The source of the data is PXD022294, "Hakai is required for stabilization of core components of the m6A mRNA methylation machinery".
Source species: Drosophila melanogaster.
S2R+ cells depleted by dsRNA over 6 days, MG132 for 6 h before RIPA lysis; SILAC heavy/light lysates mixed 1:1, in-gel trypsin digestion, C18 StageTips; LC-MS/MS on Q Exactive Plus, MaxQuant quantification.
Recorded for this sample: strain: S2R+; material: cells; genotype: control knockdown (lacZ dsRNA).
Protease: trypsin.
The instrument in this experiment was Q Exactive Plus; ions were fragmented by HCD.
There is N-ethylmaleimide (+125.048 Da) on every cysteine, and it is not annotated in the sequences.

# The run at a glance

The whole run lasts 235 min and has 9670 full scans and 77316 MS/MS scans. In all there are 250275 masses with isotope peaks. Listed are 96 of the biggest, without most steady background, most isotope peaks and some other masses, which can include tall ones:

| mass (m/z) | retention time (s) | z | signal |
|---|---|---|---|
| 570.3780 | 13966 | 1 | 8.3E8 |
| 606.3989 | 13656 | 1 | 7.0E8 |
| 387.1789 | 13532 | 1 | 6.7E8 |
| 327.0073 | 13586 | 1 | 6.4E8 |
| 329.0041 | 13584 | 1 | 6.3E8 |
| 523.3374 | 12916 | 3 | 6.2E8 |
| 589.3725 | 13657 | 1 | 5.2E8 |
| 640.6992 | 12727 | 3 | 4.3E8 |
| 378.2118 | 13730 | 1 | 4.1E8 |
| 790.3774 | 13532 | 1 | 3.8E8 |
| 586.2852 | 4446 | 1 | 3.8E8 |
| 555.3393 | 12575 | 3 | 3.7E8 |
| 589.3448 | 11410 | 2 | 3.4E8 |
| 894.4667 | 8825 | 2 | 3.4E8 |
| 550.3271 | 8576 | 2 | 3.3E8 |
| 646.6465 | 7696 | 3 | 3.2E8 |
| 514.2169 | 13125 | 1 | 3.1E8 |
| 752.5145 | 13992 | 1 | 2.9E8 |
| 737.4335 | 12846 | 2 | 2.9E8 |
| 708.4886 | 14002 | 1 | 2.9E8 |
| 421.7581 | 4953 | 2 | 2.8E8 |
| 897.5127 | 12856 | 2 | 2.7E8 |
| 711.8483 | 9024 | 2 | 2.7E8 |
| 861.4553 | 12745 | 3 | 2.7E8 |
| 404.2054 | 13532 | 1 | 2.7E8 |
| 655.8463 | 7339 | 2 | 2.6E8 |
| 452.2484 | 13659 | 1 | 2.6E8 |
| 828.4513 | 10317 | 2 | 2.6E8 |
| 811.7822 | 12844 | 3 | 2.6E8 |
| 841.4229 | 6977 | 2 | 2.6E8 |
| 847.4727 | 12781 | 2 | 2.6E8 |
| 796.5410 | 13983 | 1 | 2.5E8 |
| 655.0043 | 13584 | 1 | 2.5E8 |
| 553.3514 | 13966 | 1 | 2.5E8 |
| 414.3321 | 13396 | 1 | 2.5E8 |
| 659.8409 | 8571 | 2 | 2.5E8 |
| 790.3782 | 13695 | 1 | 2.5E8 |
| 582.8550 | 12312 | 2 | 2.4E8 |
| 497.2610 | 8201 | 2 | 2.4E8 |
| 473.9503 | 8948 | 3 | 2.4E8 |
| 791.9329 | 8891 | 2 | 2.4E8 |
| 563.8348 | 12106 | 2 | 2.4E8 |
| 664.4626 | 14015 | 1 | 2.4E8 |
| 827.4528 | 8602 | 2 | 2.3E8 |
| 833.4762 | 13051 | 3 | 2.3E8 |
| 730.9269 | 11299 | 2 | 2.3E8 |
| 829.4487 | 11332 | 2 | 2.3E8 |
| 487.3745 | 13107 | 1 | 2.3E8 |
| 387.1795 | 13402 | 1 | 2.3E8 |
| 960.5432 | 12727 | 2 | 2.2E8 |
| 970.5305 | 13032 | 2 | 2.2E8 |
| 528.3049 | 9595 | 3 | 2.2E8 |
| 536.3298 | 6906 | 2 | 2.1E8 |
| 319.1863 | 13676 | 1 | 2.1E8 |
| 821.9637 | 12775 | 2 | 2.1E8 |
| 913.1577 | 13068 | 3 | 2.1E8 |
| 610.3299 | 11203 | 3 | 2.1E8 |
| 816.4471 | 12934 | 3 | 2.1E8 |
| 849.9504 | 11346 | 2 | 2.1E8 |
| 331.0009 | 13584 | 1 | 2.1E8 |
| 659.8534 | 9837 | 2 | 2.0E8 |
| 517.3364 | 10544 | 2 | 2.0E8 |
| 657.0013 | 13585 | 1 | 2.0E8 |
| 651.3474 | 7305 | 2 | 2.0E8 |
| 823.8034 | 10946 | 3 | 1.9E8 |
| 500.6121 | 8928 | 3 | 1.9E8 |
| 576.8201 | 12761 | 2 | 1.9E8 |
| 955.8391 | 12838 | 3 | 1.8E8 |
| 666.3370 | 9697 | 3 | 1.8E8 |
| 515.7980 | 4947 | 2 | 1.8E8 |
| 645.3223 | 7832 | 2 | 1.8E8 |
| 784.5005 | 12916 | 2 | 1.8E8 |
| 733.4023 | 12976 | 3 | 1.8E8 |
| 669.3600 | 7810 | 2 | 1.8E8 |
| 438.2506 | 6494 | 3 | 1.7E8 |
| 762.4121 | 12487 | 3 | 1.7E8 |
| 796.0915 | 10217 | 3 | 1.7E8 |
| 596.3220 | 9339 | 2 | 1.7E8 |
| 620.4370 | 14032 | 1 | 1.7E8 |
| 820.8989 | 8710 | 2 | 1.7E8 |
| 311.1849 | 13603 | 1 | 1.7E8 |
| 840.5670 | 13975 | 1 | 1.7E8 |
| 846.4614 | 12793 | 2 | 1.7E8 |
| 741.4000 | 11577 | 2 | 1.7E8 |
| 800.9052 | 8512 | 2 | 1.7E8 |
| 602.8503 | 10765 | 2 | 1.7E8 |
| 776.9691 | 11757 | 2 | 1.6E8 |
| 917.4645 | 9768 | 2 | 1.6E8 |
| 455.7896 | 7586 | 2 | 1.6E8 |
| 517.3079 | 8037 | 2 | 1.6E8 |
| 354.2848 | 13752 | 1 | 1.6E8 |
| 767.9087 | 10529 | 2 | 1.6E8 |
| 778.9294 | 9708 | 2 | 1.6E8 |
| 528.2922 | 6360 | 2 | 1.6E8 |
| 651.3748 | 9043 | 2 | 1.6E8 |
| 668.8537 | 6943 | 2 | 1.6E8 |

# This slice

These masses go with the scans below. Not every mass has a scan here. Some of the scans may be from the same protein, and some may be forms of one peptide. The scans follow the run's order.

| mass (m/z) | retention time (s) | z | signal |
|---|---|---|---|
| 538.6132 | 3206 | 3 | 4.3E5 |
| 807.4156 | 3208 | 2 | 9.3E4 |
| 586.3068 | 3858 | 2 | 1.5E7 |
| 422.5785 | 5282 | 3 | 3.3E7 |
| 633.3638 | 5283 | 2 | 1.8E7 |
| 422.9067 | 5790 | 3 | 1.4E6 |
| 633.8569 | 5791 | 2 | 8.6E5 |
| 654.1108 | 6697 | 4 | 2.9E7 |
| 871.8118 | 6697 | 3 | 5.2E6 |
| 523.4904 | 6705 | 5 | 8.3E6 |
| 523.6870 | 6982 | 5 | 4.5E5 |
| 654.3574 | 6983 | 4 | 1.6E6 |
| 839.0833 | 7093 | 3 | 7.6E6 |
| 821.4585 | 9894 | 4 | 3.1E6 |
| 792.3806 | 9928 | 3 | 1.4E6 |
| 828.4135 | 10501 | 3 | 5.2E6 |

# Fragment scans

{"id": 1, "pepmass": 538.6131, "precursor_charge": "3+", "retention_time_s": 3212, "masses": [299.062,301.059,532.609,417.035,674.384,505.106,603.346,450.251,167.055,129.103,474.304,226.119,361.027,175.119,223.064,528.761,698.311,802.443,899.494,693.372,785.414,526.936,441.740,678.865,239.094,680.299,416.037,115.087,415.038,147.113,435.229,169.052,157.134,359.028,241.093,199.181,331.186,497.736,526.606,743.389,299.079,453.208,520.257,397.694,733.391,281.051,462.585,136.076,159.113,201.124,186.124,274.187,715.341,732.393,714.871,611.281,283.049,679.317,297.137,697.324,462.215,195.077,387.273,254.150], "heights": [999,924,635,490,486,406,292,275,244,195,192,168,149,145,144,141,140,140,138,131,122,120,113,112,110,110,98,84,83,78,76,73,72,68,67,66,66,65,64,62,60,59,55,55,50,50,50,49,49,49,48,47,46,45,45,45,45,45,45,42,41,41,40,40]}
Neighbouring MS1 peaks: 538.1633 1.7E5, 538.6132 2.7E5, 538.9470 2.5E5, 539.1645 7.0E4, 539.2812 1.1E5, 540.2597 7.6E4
Identified fragments:
- y(1), 175.119
- y(2), 274.187
- y(3), 387.273
- b(8)-H2O^2, 397.694
- y(8)-NH3^2, 441.740
- y(8)^2, 450.251
- b(9)-NH3^2, 462.215
- y(4), 474.304
- b(10)-NH3^2, 497.736
- precursor-H2O^3, 532.609
- y(5), 603.346
- b(6)-NH3, 611.281
- y(6), 674.384
- y(13)^2, 678.865
- b(7)-H2O, 697.324
- b(7)-NH3, 698.311
- b(7), 715.341
- y(14)^2, 743.389
- y(7)-NH3, 785.414
- y(7), 802.443
- y(8), 899.494
Peptide: QEGKGQSPQAESLVR [almost certain]

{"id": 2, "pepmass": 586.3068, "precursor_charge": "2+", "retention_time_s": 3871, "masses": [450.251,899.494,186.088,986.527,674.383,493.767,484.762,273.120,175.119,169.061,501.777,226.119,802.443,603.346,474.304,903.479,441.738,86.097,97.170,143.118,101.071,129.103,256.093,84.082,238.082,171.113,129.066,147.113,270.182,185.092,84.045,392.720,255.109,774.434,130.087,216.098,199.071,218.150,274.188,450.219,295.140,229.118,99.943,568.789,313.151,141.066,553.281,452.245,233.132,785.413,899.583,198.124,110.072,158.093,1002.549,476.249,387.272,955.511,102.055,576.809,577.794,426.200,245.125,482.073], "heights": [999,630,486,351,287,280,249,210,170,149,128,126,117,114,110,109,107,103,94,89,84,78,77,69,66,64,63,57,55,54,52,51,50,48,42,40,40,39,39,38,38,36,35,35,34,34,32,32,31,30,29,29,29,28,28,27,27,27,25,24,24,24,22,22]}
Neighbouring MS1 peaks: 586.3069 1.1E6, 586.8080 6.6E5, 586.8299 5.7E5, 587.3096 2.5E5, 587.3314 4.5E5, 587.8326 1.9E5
Compared with scan 1, this peptide measures about 442.22 Da lighter. Shared peaks include that scan's y(2), y(3), y(4), y(5), y(6), y(7), y(8) and y(8)^2. Moved by the same mass: scan 1's b(7) to 273.120 (b(3) here).
Identified fragments:
- immonium E-H2O, 84.045
- immonium L/I, 86.097
- immonium Q, 101.071
- immonium E, 102.055
- a(2), 158.093
- b(2)-NH3, 169.061
- y(1), 175.119
- internal SP, 185.092
- b(2), 186.088
- internal PQ-CO, 198.124
- internal QS, 216.098
- internal PQ, 226.119
- a(3), 245.125
- b(3)-H2O, 255.109
- b(3)-NH3, 256.093
- b(3), 273.120
- y(2), 274.188
- internal QSP-H2O, 295.140
- internal QSP, 313.151
- y(3), 387.272
- y(7)-H2O^2, 392.720
- internal PQAE, 426.200
- y(8)-NH3^2, 441.738
- y(8)^2, 450.251
- y(4), 474.304
- y(9)-H2O^2, 484.762
- y(9)^2, 493.767
- precursor-NH3^2, 577.794
- y(5), 603.346
- y(6), 674.383
- y(7)-NH3, 785.413
- y(7), 802.443
- y(8), 899.494
- y(9), 986.527
Peptide: GQSPQAESLVR [almost certain]
Probable second peptide in the scan: GLVEADKEIAK (2+), giving y(1) 147.113, b(2) 171.113, y(2) 218.150, b(3) 270.182, y(7) 774.434, y(8) 903.479, b(9) 955.511, y(9) 1002.549

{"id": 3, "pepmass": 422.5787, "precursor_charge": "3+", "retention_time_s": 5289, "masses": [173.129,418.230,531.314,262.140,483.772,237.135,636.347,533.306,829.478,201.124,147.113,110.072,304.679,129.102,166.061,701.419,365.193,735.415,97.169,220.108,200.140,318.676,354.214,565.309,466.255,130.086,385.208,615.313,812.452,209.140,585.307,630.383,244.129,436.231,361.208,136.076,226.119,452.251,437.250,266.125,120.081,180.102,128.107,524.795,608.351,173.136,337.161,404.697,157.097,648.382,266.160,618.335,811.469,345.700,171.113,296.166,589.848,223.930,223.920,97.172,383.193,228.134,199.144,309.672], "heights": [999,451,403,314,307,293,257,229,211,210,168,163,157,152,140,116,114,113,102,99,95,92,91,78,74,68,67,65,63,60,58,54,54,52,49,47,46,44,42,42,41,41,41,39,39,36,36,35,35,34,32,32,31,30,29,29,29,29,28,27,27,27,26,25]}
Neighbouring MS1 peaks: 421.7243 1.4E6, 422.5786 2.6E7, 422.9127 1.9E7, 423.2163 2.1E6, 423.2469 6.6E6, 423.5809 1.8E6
Identified fragments:
- immonium H, 110.072
- y(1)-H2O, 129.102
- y(1)-NH3, 130.086
- y(1), 147.113
- internal GV, 157.097
- internal AV, 171.113
- a(2), 173.129
- b(2), 201.124
- internal VH-CO, 209.140
- internal VH, 237.135
- y(2)-H2O, 244.129
- y(2), 262.140
- internal HQ, 266.125
- y(5)^2, 266.160
- b(6)-H2O^2, 309.672
- b(6)^2, 318.676
- internal HQA, 337.161
- y(3), 361.208
- internal VHQ, 365.193
- internal LGVD, 385.208
- y(4), 418.230
- internal VHQA, 436.231
- b(4), 437.250
- y(9)^2, 483.772
- y(10)-NH3^2, 524.795
- y(5), 531.314
- y(10)^2, 533.306
- b(5), 565.309
- y(11)^2, 589.848
- a(6), 608.351
- b(6)-H2O, 618.335
- y(6), 630.383
- b(6), 636.347
- y(7), 701.419
- b(7), 735.415
- y(8)-H2O, 811.469
- y(8)-NH3, 812.452
- y(8), 829.478
Peptide: SLVHQAVLGVDK [almost certain]

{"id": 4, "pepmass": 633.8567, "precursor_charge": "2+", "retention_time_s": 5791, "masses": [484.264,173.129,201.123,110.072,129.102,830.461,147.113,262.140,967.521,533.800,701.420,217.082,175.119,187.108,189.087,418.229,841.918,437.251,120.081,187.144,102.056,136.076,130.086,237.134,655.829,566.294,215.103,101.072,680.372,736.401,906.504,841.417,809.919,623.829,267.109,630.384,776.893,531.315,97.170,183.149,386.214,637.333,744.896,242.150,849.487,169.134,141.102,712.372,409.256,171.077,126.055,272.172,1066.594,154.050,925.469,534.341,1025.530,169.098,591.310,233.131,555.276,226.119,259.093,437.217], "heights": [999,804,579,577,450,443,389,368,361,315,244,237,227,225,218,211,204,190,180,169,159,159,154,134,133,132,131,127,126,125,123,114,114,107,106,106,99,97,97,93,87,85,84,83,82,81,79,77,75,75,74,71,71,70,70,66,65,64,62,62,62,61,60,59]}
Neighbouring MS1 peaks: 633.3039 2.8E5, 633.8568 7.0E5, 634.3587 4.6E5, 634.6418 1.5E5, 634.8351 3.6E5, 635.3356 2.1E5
Against scan 3, the neutral mass is about 0.98 Da heavier. Recurring here: that scan's b(2), b(4), y(1), y(2), y(4), y(5), y(6) and y(7). Moved by the same mass, divided by the ion's charge: that scan's b(5) to 566.294, b(6) to 637.333, b(7) to 736.401, y(8) to 830.461, y(9)^2 to 484.264.
Identified fragments:
- immonium H, 110.072
- y(1)-H2O, 129.102
- y(1)-NH3, 130.086
- y(1), 147.113
- a(2), 173.129
- internal VD-CO, 187.108
- b(2), 201.123
- internal VD, 215.103
- internal VH, 237.134
- y(2), 262.140
- internal HQ(+0.98), 267.109
- a(4), 409.256
- y(4), 418.229
- internal VHQ(+0.98)A, 437.217
- b(4), 437.251
- y(9)^2, 484.264
- y(5), 531.315
- y(10)^2, 533.800
- b(5), 566.294
- y(6), 630.384
- b(6), 637.333
- y(7), 701.420
- b(7), 736.401
- y(8), 830.461
- b(8), 849.487
- b(9), 906.504
- y(9), 967.521
- y(10), 1066.594
Peptide: SLVHQ(+0.98)AVLGVDK [almost certain]

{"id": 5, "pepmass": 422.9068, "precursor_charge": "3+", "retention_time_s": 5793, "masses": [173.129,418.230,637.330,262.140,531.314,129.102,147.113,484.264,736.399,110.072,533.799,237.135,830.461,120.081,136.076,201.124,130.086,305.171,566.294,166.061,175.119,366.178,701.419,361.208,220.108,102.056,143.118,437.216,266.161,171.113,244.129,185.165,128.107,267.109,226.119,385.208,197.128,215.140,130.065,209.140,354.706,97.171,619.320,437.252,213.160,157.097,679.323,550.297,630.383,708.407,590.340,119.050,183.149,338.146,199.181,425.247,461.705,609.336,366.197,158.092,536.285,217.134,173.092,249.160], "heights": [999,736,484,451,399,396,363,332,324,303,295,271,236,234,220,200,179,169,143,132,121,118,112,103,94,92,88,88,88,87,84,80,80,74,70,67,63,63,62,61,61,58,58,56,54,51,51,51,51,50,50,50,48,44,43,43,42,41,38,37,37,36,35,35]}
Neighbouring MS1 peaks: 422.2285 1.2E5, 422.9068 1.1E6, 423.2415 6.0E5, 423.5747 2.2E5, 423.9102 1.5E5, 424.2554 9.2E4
The same neutral mass as scan 4, in a different charge state and at about the same time. The peaks in common include that scan's y(2), y(4), y(5), y(6), y(7), y(8), y(9)^2 and y(10)^2.
Identified fragments:
- immonium H, 110.072
- y(1)-H2O, 129.102
- y(1)-NH3, 130.086
- internal AV-CO, 143.118
- y(1), 147.113
- internal GV, 157.097
- internal AV, 171.113
- a(2), 173.129
- internal LV-CO, 185.165
- b(2), 201.124
- internal VH-CO, 209.140
- internal LV, 213.160
- internal VH, 237.135
- y(2)-H2O, 244.129
- y(2), 262.140
- y(5)^2, 266.161
- internal HQ(+0.98), 267.109
- internal HQ(+0.98)A, 338.146
- y(3), 361.208
- internal VHQ(+0.98), 366.178
- internal LGVD, 385.208
- y(4), 418.230
- b(8)^2, 425.247
- internal VHQ(+0.98)A, 437.216
- b(4), 437.252
- y(9)^2, 484.264
- y(5), 531.314
- y(10)^2, 533.799
- b(5), 566.294
- y(11)^2, 590.340
- a(6), 609.336
- b(6)-H2O, 619.320
- y(6), 630.383
- b(6), 637.330
- y(7), 701.419
- a(7), 708.407
- b(7), 736.399
- y(8), 830.461
Peptide: SLVHQ(+0.98)AVLGVDK [almost certain]

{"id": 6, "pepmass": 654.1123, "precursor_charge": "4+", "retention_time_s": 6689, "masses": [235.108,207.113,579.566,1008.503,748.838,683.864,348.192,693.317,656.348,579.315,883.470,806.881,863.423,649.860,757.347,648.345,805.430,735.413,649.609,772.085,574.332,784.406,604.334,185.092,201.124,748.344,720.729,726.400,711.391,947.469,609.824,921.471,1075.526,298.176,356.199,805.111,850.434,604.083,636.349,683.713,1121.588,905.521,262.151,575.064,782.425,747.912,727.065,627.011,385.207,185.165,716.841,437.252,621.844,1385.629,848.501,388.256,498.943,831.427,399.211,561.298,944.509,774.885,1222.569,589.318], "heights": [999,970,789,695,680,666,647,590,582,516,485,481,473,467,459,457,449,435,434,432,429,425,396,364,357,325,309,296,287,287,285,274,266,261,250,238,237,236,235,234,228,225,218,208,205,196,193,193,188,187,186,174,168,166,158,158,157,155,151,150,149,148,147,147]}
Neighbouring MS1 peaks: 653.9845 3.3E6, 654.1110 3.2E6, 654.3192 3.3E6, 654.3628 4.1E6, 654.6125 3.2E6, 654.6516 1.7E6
Relative to scan 3, this peptide measures about 1347.71 Da heavier. The peaks in common include that scan's b(2), b(4), b(6) and b(7).
Identified fragments:
- b(2), 201.124
- y(6)^2, 356.199
- internal LGVD, 385.207
- b(4), 437.252
- y(14)^3, 498.943
- y(10)-H2O^2, 561.298
- y(5), 574.332
- y(22)^4, 579.315
- y(22)^4 13C, 579.566
- y(17)^3, 589.318
- y(23)^4, 604.083
- y(23)^4 13C, 604.334
- y(18)^3, 627.011
- b(6), 636.349
- y(12)^2, 648.345
- precursor-H2O^4, 649.609
- precursor-NH3^4, 649.860
- y(20)^3, 683.713
- y(13)^2, 683.864
- y(6), 711.391
- y(21)^3, 726.400
- b(7), 735.413
- y(14)^2, 747.912
- y(22)^3, 772.085
- y(7), 782.425
- y(23)^3, 805.111
- y(15)^2, 805.430
- b(8), 848.501
- y(8), 883.470
- b(9), 905.521
- y(10)-H2O, 1121.588
Peptide: SLVHQAVLGVDKAGVQQTAHTIQGR [almost certain]
Probable second peptide in the scan: AYLVQYM(+15.99)QYQGSLHSR (3+), giving b(2) 235.108, y(2) 262.151, b(3) 348.192, y(3) 399.211, y(6) 656.348, y(7) 784.406, y(8) 947.469, y(9) 1075.526, y(10) 1222.569, y(11) 1385.629

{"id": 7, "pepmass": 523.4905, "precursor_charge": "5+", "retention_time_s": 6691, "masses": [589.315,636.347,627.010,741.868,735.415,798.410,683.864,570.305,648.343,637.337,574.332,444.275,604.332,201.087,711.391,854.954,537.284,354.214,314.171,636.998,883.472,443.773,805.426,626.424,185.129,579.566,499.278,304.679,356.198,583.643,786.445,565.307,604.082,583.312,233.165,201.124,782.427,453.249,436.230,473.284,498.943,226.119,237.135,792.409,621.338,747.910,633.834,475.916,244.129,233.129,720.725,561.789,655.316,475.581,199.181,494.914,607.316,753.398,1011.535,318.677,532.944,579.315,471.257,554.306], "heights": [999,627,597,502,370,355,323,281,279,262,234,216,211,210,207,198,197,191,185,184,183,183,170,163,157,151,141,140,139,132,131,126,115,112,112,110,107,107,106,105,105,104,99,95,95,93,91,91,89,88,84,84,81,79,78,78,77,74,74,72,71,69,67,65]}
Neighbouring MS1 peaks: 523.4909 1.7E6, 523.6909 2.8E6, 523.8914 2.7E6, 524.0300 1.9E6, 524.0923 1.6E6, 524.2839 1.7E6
Same neutral mass as scan 6, at another charge and at about the same time. The peaks in common include scan 6's y(8), y(12)^2, y(13)^2, y(14)^2, y(14)^3, y(15)^2, y(17)^3 and y(18)^3.
Identified fragments:
- b(2), 201.124
- internal VH, 237.135
- internal DK, 244.129
- b(6)^2, 318.677
- y(6)^2, 356.198
- internal VHQA, 436.230
- y(4), 473.284
- y(14)^3, 498.943
- y(14)^3 13C, 499.278
- y(15)^3, 537.284
- y(10)-NH3^2, 561.789
- b(5), 565.307
- y(10)^2, 570.305
- y(5), 574.332
- y(17)^3, 589.315
- y(18)^3, 627.010
- b(6), 636.347
- y(12)^2, 648.343
- y(13)^2, 683.864
- y(6), 711.391
- b(7), 735.415
- y(14)^2, 747.910
- y(7), 782.427
- y(15)^2, 805.426
- y(16)^2, 854.954
- y(8), 883.472
- y(9), 1011.535
Peptide: SLVHQAVLGVDKAGVQQTAHTIQGR [almost certain]

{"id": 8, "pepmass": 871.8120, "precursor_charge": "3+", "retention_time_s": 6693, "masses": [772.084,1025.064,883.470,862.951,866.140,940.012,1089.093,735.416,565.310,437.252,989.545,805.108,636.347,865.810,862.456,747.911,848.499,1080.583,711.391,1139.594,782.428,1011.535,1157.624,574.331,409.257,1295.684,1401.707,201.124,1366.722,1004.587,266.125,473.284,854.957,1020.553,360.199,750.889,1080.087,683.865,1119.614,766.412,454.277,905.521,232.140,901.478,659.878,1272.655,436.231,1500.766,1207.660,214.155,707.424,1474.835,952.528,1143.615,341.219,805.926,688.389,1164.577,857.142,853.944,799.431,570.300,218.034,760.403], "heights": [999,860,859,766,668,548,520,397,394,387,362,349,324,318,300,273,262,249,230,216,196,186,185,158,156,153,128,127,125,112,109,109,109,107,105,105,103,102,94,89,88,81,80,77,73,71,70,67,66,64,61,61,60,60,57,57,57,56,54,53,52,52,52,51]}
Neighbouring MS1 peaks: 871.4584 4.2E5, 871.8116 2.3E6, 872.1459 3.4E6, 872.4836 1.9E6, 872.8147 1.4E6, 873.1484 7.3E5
The same neutral mass as scan 7, at another charge and at about the same time. The peaks in common include that scan's y(6), y(7), y(8), y(9), y(10)^2, y(13)^2, y(14)^2 and y(16)^2.
Identified fragments:
- b(2), 201.124
- y(2), 232.140
- internal HQ, 266.125
- internal AVLG, 341.219
- y(3), 360.199
- a(4), 409.257
- internal VHQA, 436.231
- b(4), 437.252
- y(4), 473.284
- b(5), 565.310
- y(10)^2, 570.300
- y(5), 574.331
- b(6), 636.347
- b(13)^2, 659.878
- y(13)^2, 683.865
- b(14)^2, 688.389
- a(7), 707.424
- y(6), 711.391
- b(7), 735.416
- y(14)^2, 747.911
- y(22)^3, 772.084
- y(7), 782.428
- y(23)^3, 805.108
- b(8), 848.499
- y(16)^2, 854.957
- precursor-H2O^3, 865.810
- precursor-NH3^3, 866.140
- y(8), 883.470
- b(9), 905.521
- y(18)^2, 940.012
- y(19)^2, 989.545
- b(10), 1004.587
- y(9), 1011.535
- b(20)^2, 1020.553
- y(20)^2, 1025.064
- y(21)-H2O^2, 1080.087
- y(21)-NH3^2, 1080.583
- y(21)^2, 1089.093
- b(11), 1119.614
- y(10), 1139.594
- y(22)^2, 1157.624
- y(12), 1295.684
- y(13), 1366.722
- b(15), 1474.835
Peptide: SLVHQAVLGVDKAGVQQTAHTIQGR [almost certain]

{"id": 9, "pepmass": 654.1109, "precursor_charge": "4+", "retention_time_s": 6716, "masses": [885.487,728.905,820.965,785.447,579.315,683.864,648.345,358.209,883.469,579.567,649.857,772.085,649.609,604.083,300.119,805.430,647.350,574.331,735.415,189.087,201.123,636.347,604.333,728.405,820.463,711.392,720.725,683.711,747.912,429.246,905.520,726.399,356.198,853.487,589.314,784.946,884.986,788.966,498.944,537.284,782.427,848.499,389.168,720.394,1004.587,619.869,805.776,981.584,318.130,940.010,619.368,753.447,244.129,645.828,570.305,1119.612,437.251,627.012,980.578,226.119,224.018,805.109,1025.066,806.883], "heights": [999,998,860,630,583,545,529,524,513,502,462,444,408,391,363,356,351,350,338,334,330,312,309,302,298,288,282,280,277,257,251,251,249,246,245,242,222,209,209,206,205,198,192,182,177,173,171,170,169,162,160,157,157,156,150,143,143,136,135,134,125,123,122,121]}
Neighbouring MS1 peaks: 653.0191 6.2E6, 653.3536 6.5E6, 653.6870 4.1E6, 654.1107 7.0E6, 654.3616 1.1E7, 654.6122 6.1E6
The same neutral mass as scan 8, at another charge and at about the same time. Shared peaks include that scan's y(8), y(10)^2, y(13)^2, y(14)^2, y(18)^2, y(20)^2, y(22)^3 and y(23)^3.
Identified fragments:
- b(2), 201.123
- internal DK, 244.129
- y(6)^2, 356.198
- b(4), 437.251
- y(14)^3, 498.944
- y(15)^3, 537.284
- y(10)^2, 570.305
- y(5), 574.331
- y(22)^4, 579.315
- y(22)^4 13C, 579.567
- y(17)^3, 589.314
- y(23)^4, 604.083
- y(23)^4 13C, 604.333
- y(18)^3, 627.012
- b(6), 636.347
- y(12)^2, 648.345
- precursor-H2O^4, 649.609
- precursor-NH3^4, 649.857
- y(20)^3, 683.711
- y(13)^2, 683.864
- y(6), 711.392
- y(21)^3, 726.399
- b(7), 735.415
- y(14)^2, 747.912
- y(22)^3, 772.085
- y(7), 782.427
- y(23)^3, 805.109
- y(15)^2, 805.430
- b(8), 848.499
- y(8), 883.469
- b(9), 905.520
- y(18)^2, 940.010
- b(10), 1004.587
- y(20)^2, 1025.066
- b(11), 1119.612
Peptide: SLVHQAVLGVDKAGVQQTAHTIQGR [almost certain]

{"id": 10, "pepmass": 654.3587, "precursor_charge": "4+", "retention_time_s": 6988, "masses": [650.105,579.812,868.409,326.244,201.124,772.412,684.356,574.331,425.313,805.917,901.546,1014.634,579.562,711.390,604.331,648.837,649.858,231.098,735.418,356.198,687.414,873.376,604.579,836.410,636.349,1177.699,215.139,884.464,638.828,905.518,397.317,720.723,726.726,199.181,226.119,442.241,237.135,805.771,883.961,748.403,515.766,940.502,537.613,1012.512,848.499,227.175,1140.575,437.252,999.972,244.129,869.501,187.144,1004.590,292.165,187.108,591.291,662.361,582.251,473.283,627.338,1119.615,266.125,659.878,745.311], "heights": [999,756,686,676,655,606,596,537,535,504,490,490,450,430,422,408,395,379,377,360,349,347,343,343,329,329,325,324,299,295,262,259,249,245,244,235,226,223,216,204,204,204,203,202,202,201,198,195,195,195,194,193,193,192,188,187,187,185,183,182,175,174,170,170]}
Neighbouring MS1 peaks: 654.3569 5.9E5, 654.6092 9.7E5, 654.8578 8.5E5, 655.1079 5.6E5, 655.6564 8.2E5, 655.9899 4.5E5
Compared with scan 6, the neutral mass is about 0.99 Da heavier. The peaks in common include scan 6's b(4), b(6), b(7), b(8), b(9), y(5), y(6) and y(6)^2. Shifted by that mass, divided by the ion's charge: that scan's y(12)^2 to 648.837, y(13)^2 to 684.356, y(14)^2 to 748.403, y(15)^2 to 805.917, y(18)^3 to 627.338.
Identified fragments:
- internal TI-CO, 187.144
- b(2), 201.124
- internal TI, 215.139
- internal Q(+0.98)T, 231.098
- internal VH, 237.135
- internal DK, 244.129
- internal HQ, 266.125
- y(6)^2, 356.198
- b(4), 437.252
- y(8)^2, 442.241
- y(4), 473.283
- y(15)^3, 537.613
- y(5), 574.331
- y(22)^4, 579.562
- y(22)^4 13C, 579.812
- y(23)^4, 604.331
- y(23)^4 13C, 604.579
- y(18)^3, 627.338
- b(6), 636.349
- y(12)^2, 648.837
- precursor-H2O^4, 649.858
- precursor-NH3^4, 650.105
- b(13)^2, 659.878
- y(13)^2, 684.356
- y(6), 711.390
- y(21)^3, 726.726
- b(7), 735.418
- y(14)^2, 748.403
- y(22)^3, 772.412
- y(15)^2, 805.917
- b(8), 848.499
- y(17)^2, 883.961
- y(17)^2 13C, 884.464
- b(9), 905.518
- y(18)^2, 940.502
- b(10), 1004.590
- y(9), 1012.512
- b(11), 1119.615
- y(10), 1140.575
Peptide: SLVHQAVLGVDKAGVQQ(+0.98)TAHTIQGR [highly likely] / SLVHQAVLGVDKAGVQ(+0.98)QTAHTIQGR [less likely]
The site of the modification is ambiguous.

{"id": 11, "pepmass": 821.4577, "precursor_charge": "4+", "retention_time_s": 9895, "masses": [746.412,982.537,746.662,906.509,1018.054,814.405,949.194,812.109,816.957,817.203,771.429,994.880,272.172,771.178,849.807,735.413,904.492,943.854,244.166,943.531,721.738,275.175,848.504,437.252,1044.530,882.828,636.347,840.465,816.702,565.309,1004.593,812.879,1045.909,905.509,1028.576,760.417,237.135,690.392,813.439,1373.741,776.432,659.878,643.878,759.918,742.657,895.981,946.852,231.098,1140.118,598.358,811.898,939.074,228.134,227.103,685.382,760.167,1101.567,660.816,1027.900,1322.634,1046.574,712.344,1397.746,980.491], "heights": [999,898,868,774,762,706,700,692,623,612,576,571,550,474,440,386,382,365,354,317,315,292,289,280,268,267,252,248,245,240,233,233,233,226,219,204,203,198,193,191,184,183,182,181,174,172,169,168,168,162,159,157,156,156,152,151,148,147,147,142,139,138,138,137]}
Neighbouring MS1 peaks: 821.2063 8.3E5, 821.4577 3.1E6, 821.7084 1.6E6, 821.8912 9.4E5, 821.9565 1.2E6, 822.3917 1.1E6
Identified fragments:
- internal VQ, 228.134
- internal VH, 237.135
- b(4), 437.252
- b(5), 565.309
- b(6), 636.347
- b(13)^2, 659.878
- y(12)^2, 690.392
- y(20)^3, 721.738
- b(7), 735.413
- y(28)^4, 746.412
- y(28)^4 13C, 746.662
- y(29)^4, 771.178
- y(29)^4 13C, 771.429
- y(14)^2, 776.432
- y(23)^3, 812.109
- precursor-H2O^4, 816.702
- precursor-NH3^4, 816.957
- precursor-NH3^4 13C, 817.203
- y(15)^2, 840.465
- b(8), 848.504
- y(24)^3, 849.807
- y(25)^3, 882.828
- y(16)-NH3^2, 895.981
- y(16)^2, 904.492
- y(26)^3, 906.509
- y(27)^3, 949.194
- y(18)^2, 982.537
- y(28)^3, 994.880
- b(10), 1004.593
- y(19)^2, 1018.054
- y(29)^3, 1027.900
- y(9), 1028.576
- b(30)^3, 1045.909
Peptide: SLVHQAVLGVDKAGVQQTAHTIQGRLEQAVK isolated at M+1 [almost certain]

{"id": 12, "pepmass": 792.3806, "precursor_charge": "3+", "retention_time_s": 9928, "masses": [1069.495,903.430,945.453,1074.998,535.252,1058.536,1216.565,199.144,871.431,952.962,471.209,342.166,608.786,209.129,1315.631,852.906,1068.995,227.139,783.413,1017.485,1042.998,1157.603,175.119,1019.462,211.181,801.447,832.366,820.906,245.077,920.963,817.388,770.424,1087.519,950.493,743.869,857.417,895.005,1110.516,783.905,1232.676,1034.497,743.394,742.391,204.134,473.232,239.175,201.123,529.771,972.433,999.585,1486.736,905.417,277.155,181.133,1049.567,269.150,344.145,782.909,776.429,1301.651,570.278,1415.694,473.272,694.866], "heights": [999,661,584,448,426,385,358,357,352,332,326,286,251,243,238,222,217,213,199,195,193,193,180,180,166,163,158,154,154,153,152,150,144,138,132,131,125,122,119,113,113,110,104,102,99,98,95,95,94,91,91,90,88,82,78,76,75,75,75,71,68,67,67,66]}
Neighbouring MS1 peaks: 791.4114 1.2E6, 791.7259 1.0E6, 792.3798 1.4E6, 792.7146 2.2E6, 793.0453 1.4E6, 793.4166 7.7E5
Identified fragments:
- a(2), 199.144
- internal VT, 201.123
- y(2), 204.134
- b(2)-H2O, 209.129
- b(2), 227.139
- internal DE, 245.077
- b(3), 342.166
- internal DEV, 344.145
- b(4), 471.209
- b(5), 570.278
- y(12)^2, 743.869
- y(13)^2, 817.388
- y(14)-CH4SO^2, 820.906
- y(14)^2, 852.906
- y(15)-CH4SO^2, 871.431
- y(15)^2, 903.430
- y(16)-CH4SO^2, 920.963
- y(16)^2, 952.962
- y(17)^2, 1017.485
- y(18)-CH4SO^2, 1042.998
- y(18)^2, 1074.998
- y(8), 1087.519
- y(19)^2, 1110.516
- y(10), 1301.651
- y(11), 1415.694
- y(12), 1486.736
Peptide: (+42.01)-LADEVTAM(+15.99)ANTLCELRQEGK [more likely than not]

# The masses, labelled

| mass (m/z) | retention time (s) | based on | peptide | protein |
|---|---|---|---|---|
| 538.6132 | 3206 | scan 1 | QEGKGQSPQAESLVR | Vinc |
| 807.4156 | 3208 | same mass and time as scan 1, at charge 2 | QEGKGQSPQAESLVR | Vinc |
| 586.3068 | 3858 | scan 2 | GQSPQAESLVR | Vinc |
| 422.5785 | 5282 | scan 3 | SLVHQAVLGVDK | Vinc |
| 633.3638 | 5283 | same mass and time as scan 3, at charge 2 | SLVHQAVLGVDK | Vinc |
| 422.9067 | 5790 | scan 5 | SLVHQ(+0.98)AVLGVDK | Vinc |
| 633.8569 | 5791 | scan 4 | SLVHQ(+0.98)AVLGVDK | Vinc |
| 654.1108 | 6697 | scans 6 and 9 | SLVHQAVLGVDKAGVQQTAHTIQGR | Vinc |
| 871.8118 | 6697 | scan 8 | SLVHQAVLGVDKAGVQQTAHTIQGR | Vinc |
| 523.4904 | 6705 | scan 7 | SLVHQAVLGVDKAGVQQTAHTIQGR | Vinc |
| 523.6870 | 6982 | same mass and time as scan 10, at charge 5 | SLVHQAVLGVDKAGVQQ(+0.98)TAHTIQGR (site uncertain) | Vinc |
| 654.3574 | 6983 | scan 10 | SLVHQAVLGVDKAGVQQ(+0.98)TAHTIQGR (site uncertain) | Vinc |
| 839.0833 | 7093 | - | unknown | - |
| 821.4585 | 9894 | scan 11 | SLVHQAVLGVDKAGVQQTAHTIQGRLEQAVK isolated at M+1 | Vinc |
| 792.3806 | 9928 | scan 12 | (+42.01)-LADEVTAM(+15.99)ANTLCELRQEGK (uncertain) | Vinc, if the peptide is right |
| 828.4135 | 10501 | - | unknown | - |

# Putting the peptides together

- Scans 1, 2, 3, 4, 5, 6, 7, 8, 9, 10 and 11: 5 peptides of Vinculin (Vinc, O46037). These scans cover residues 339-353 and 364-394 of its 961 residues. Scan 12 may belong here too.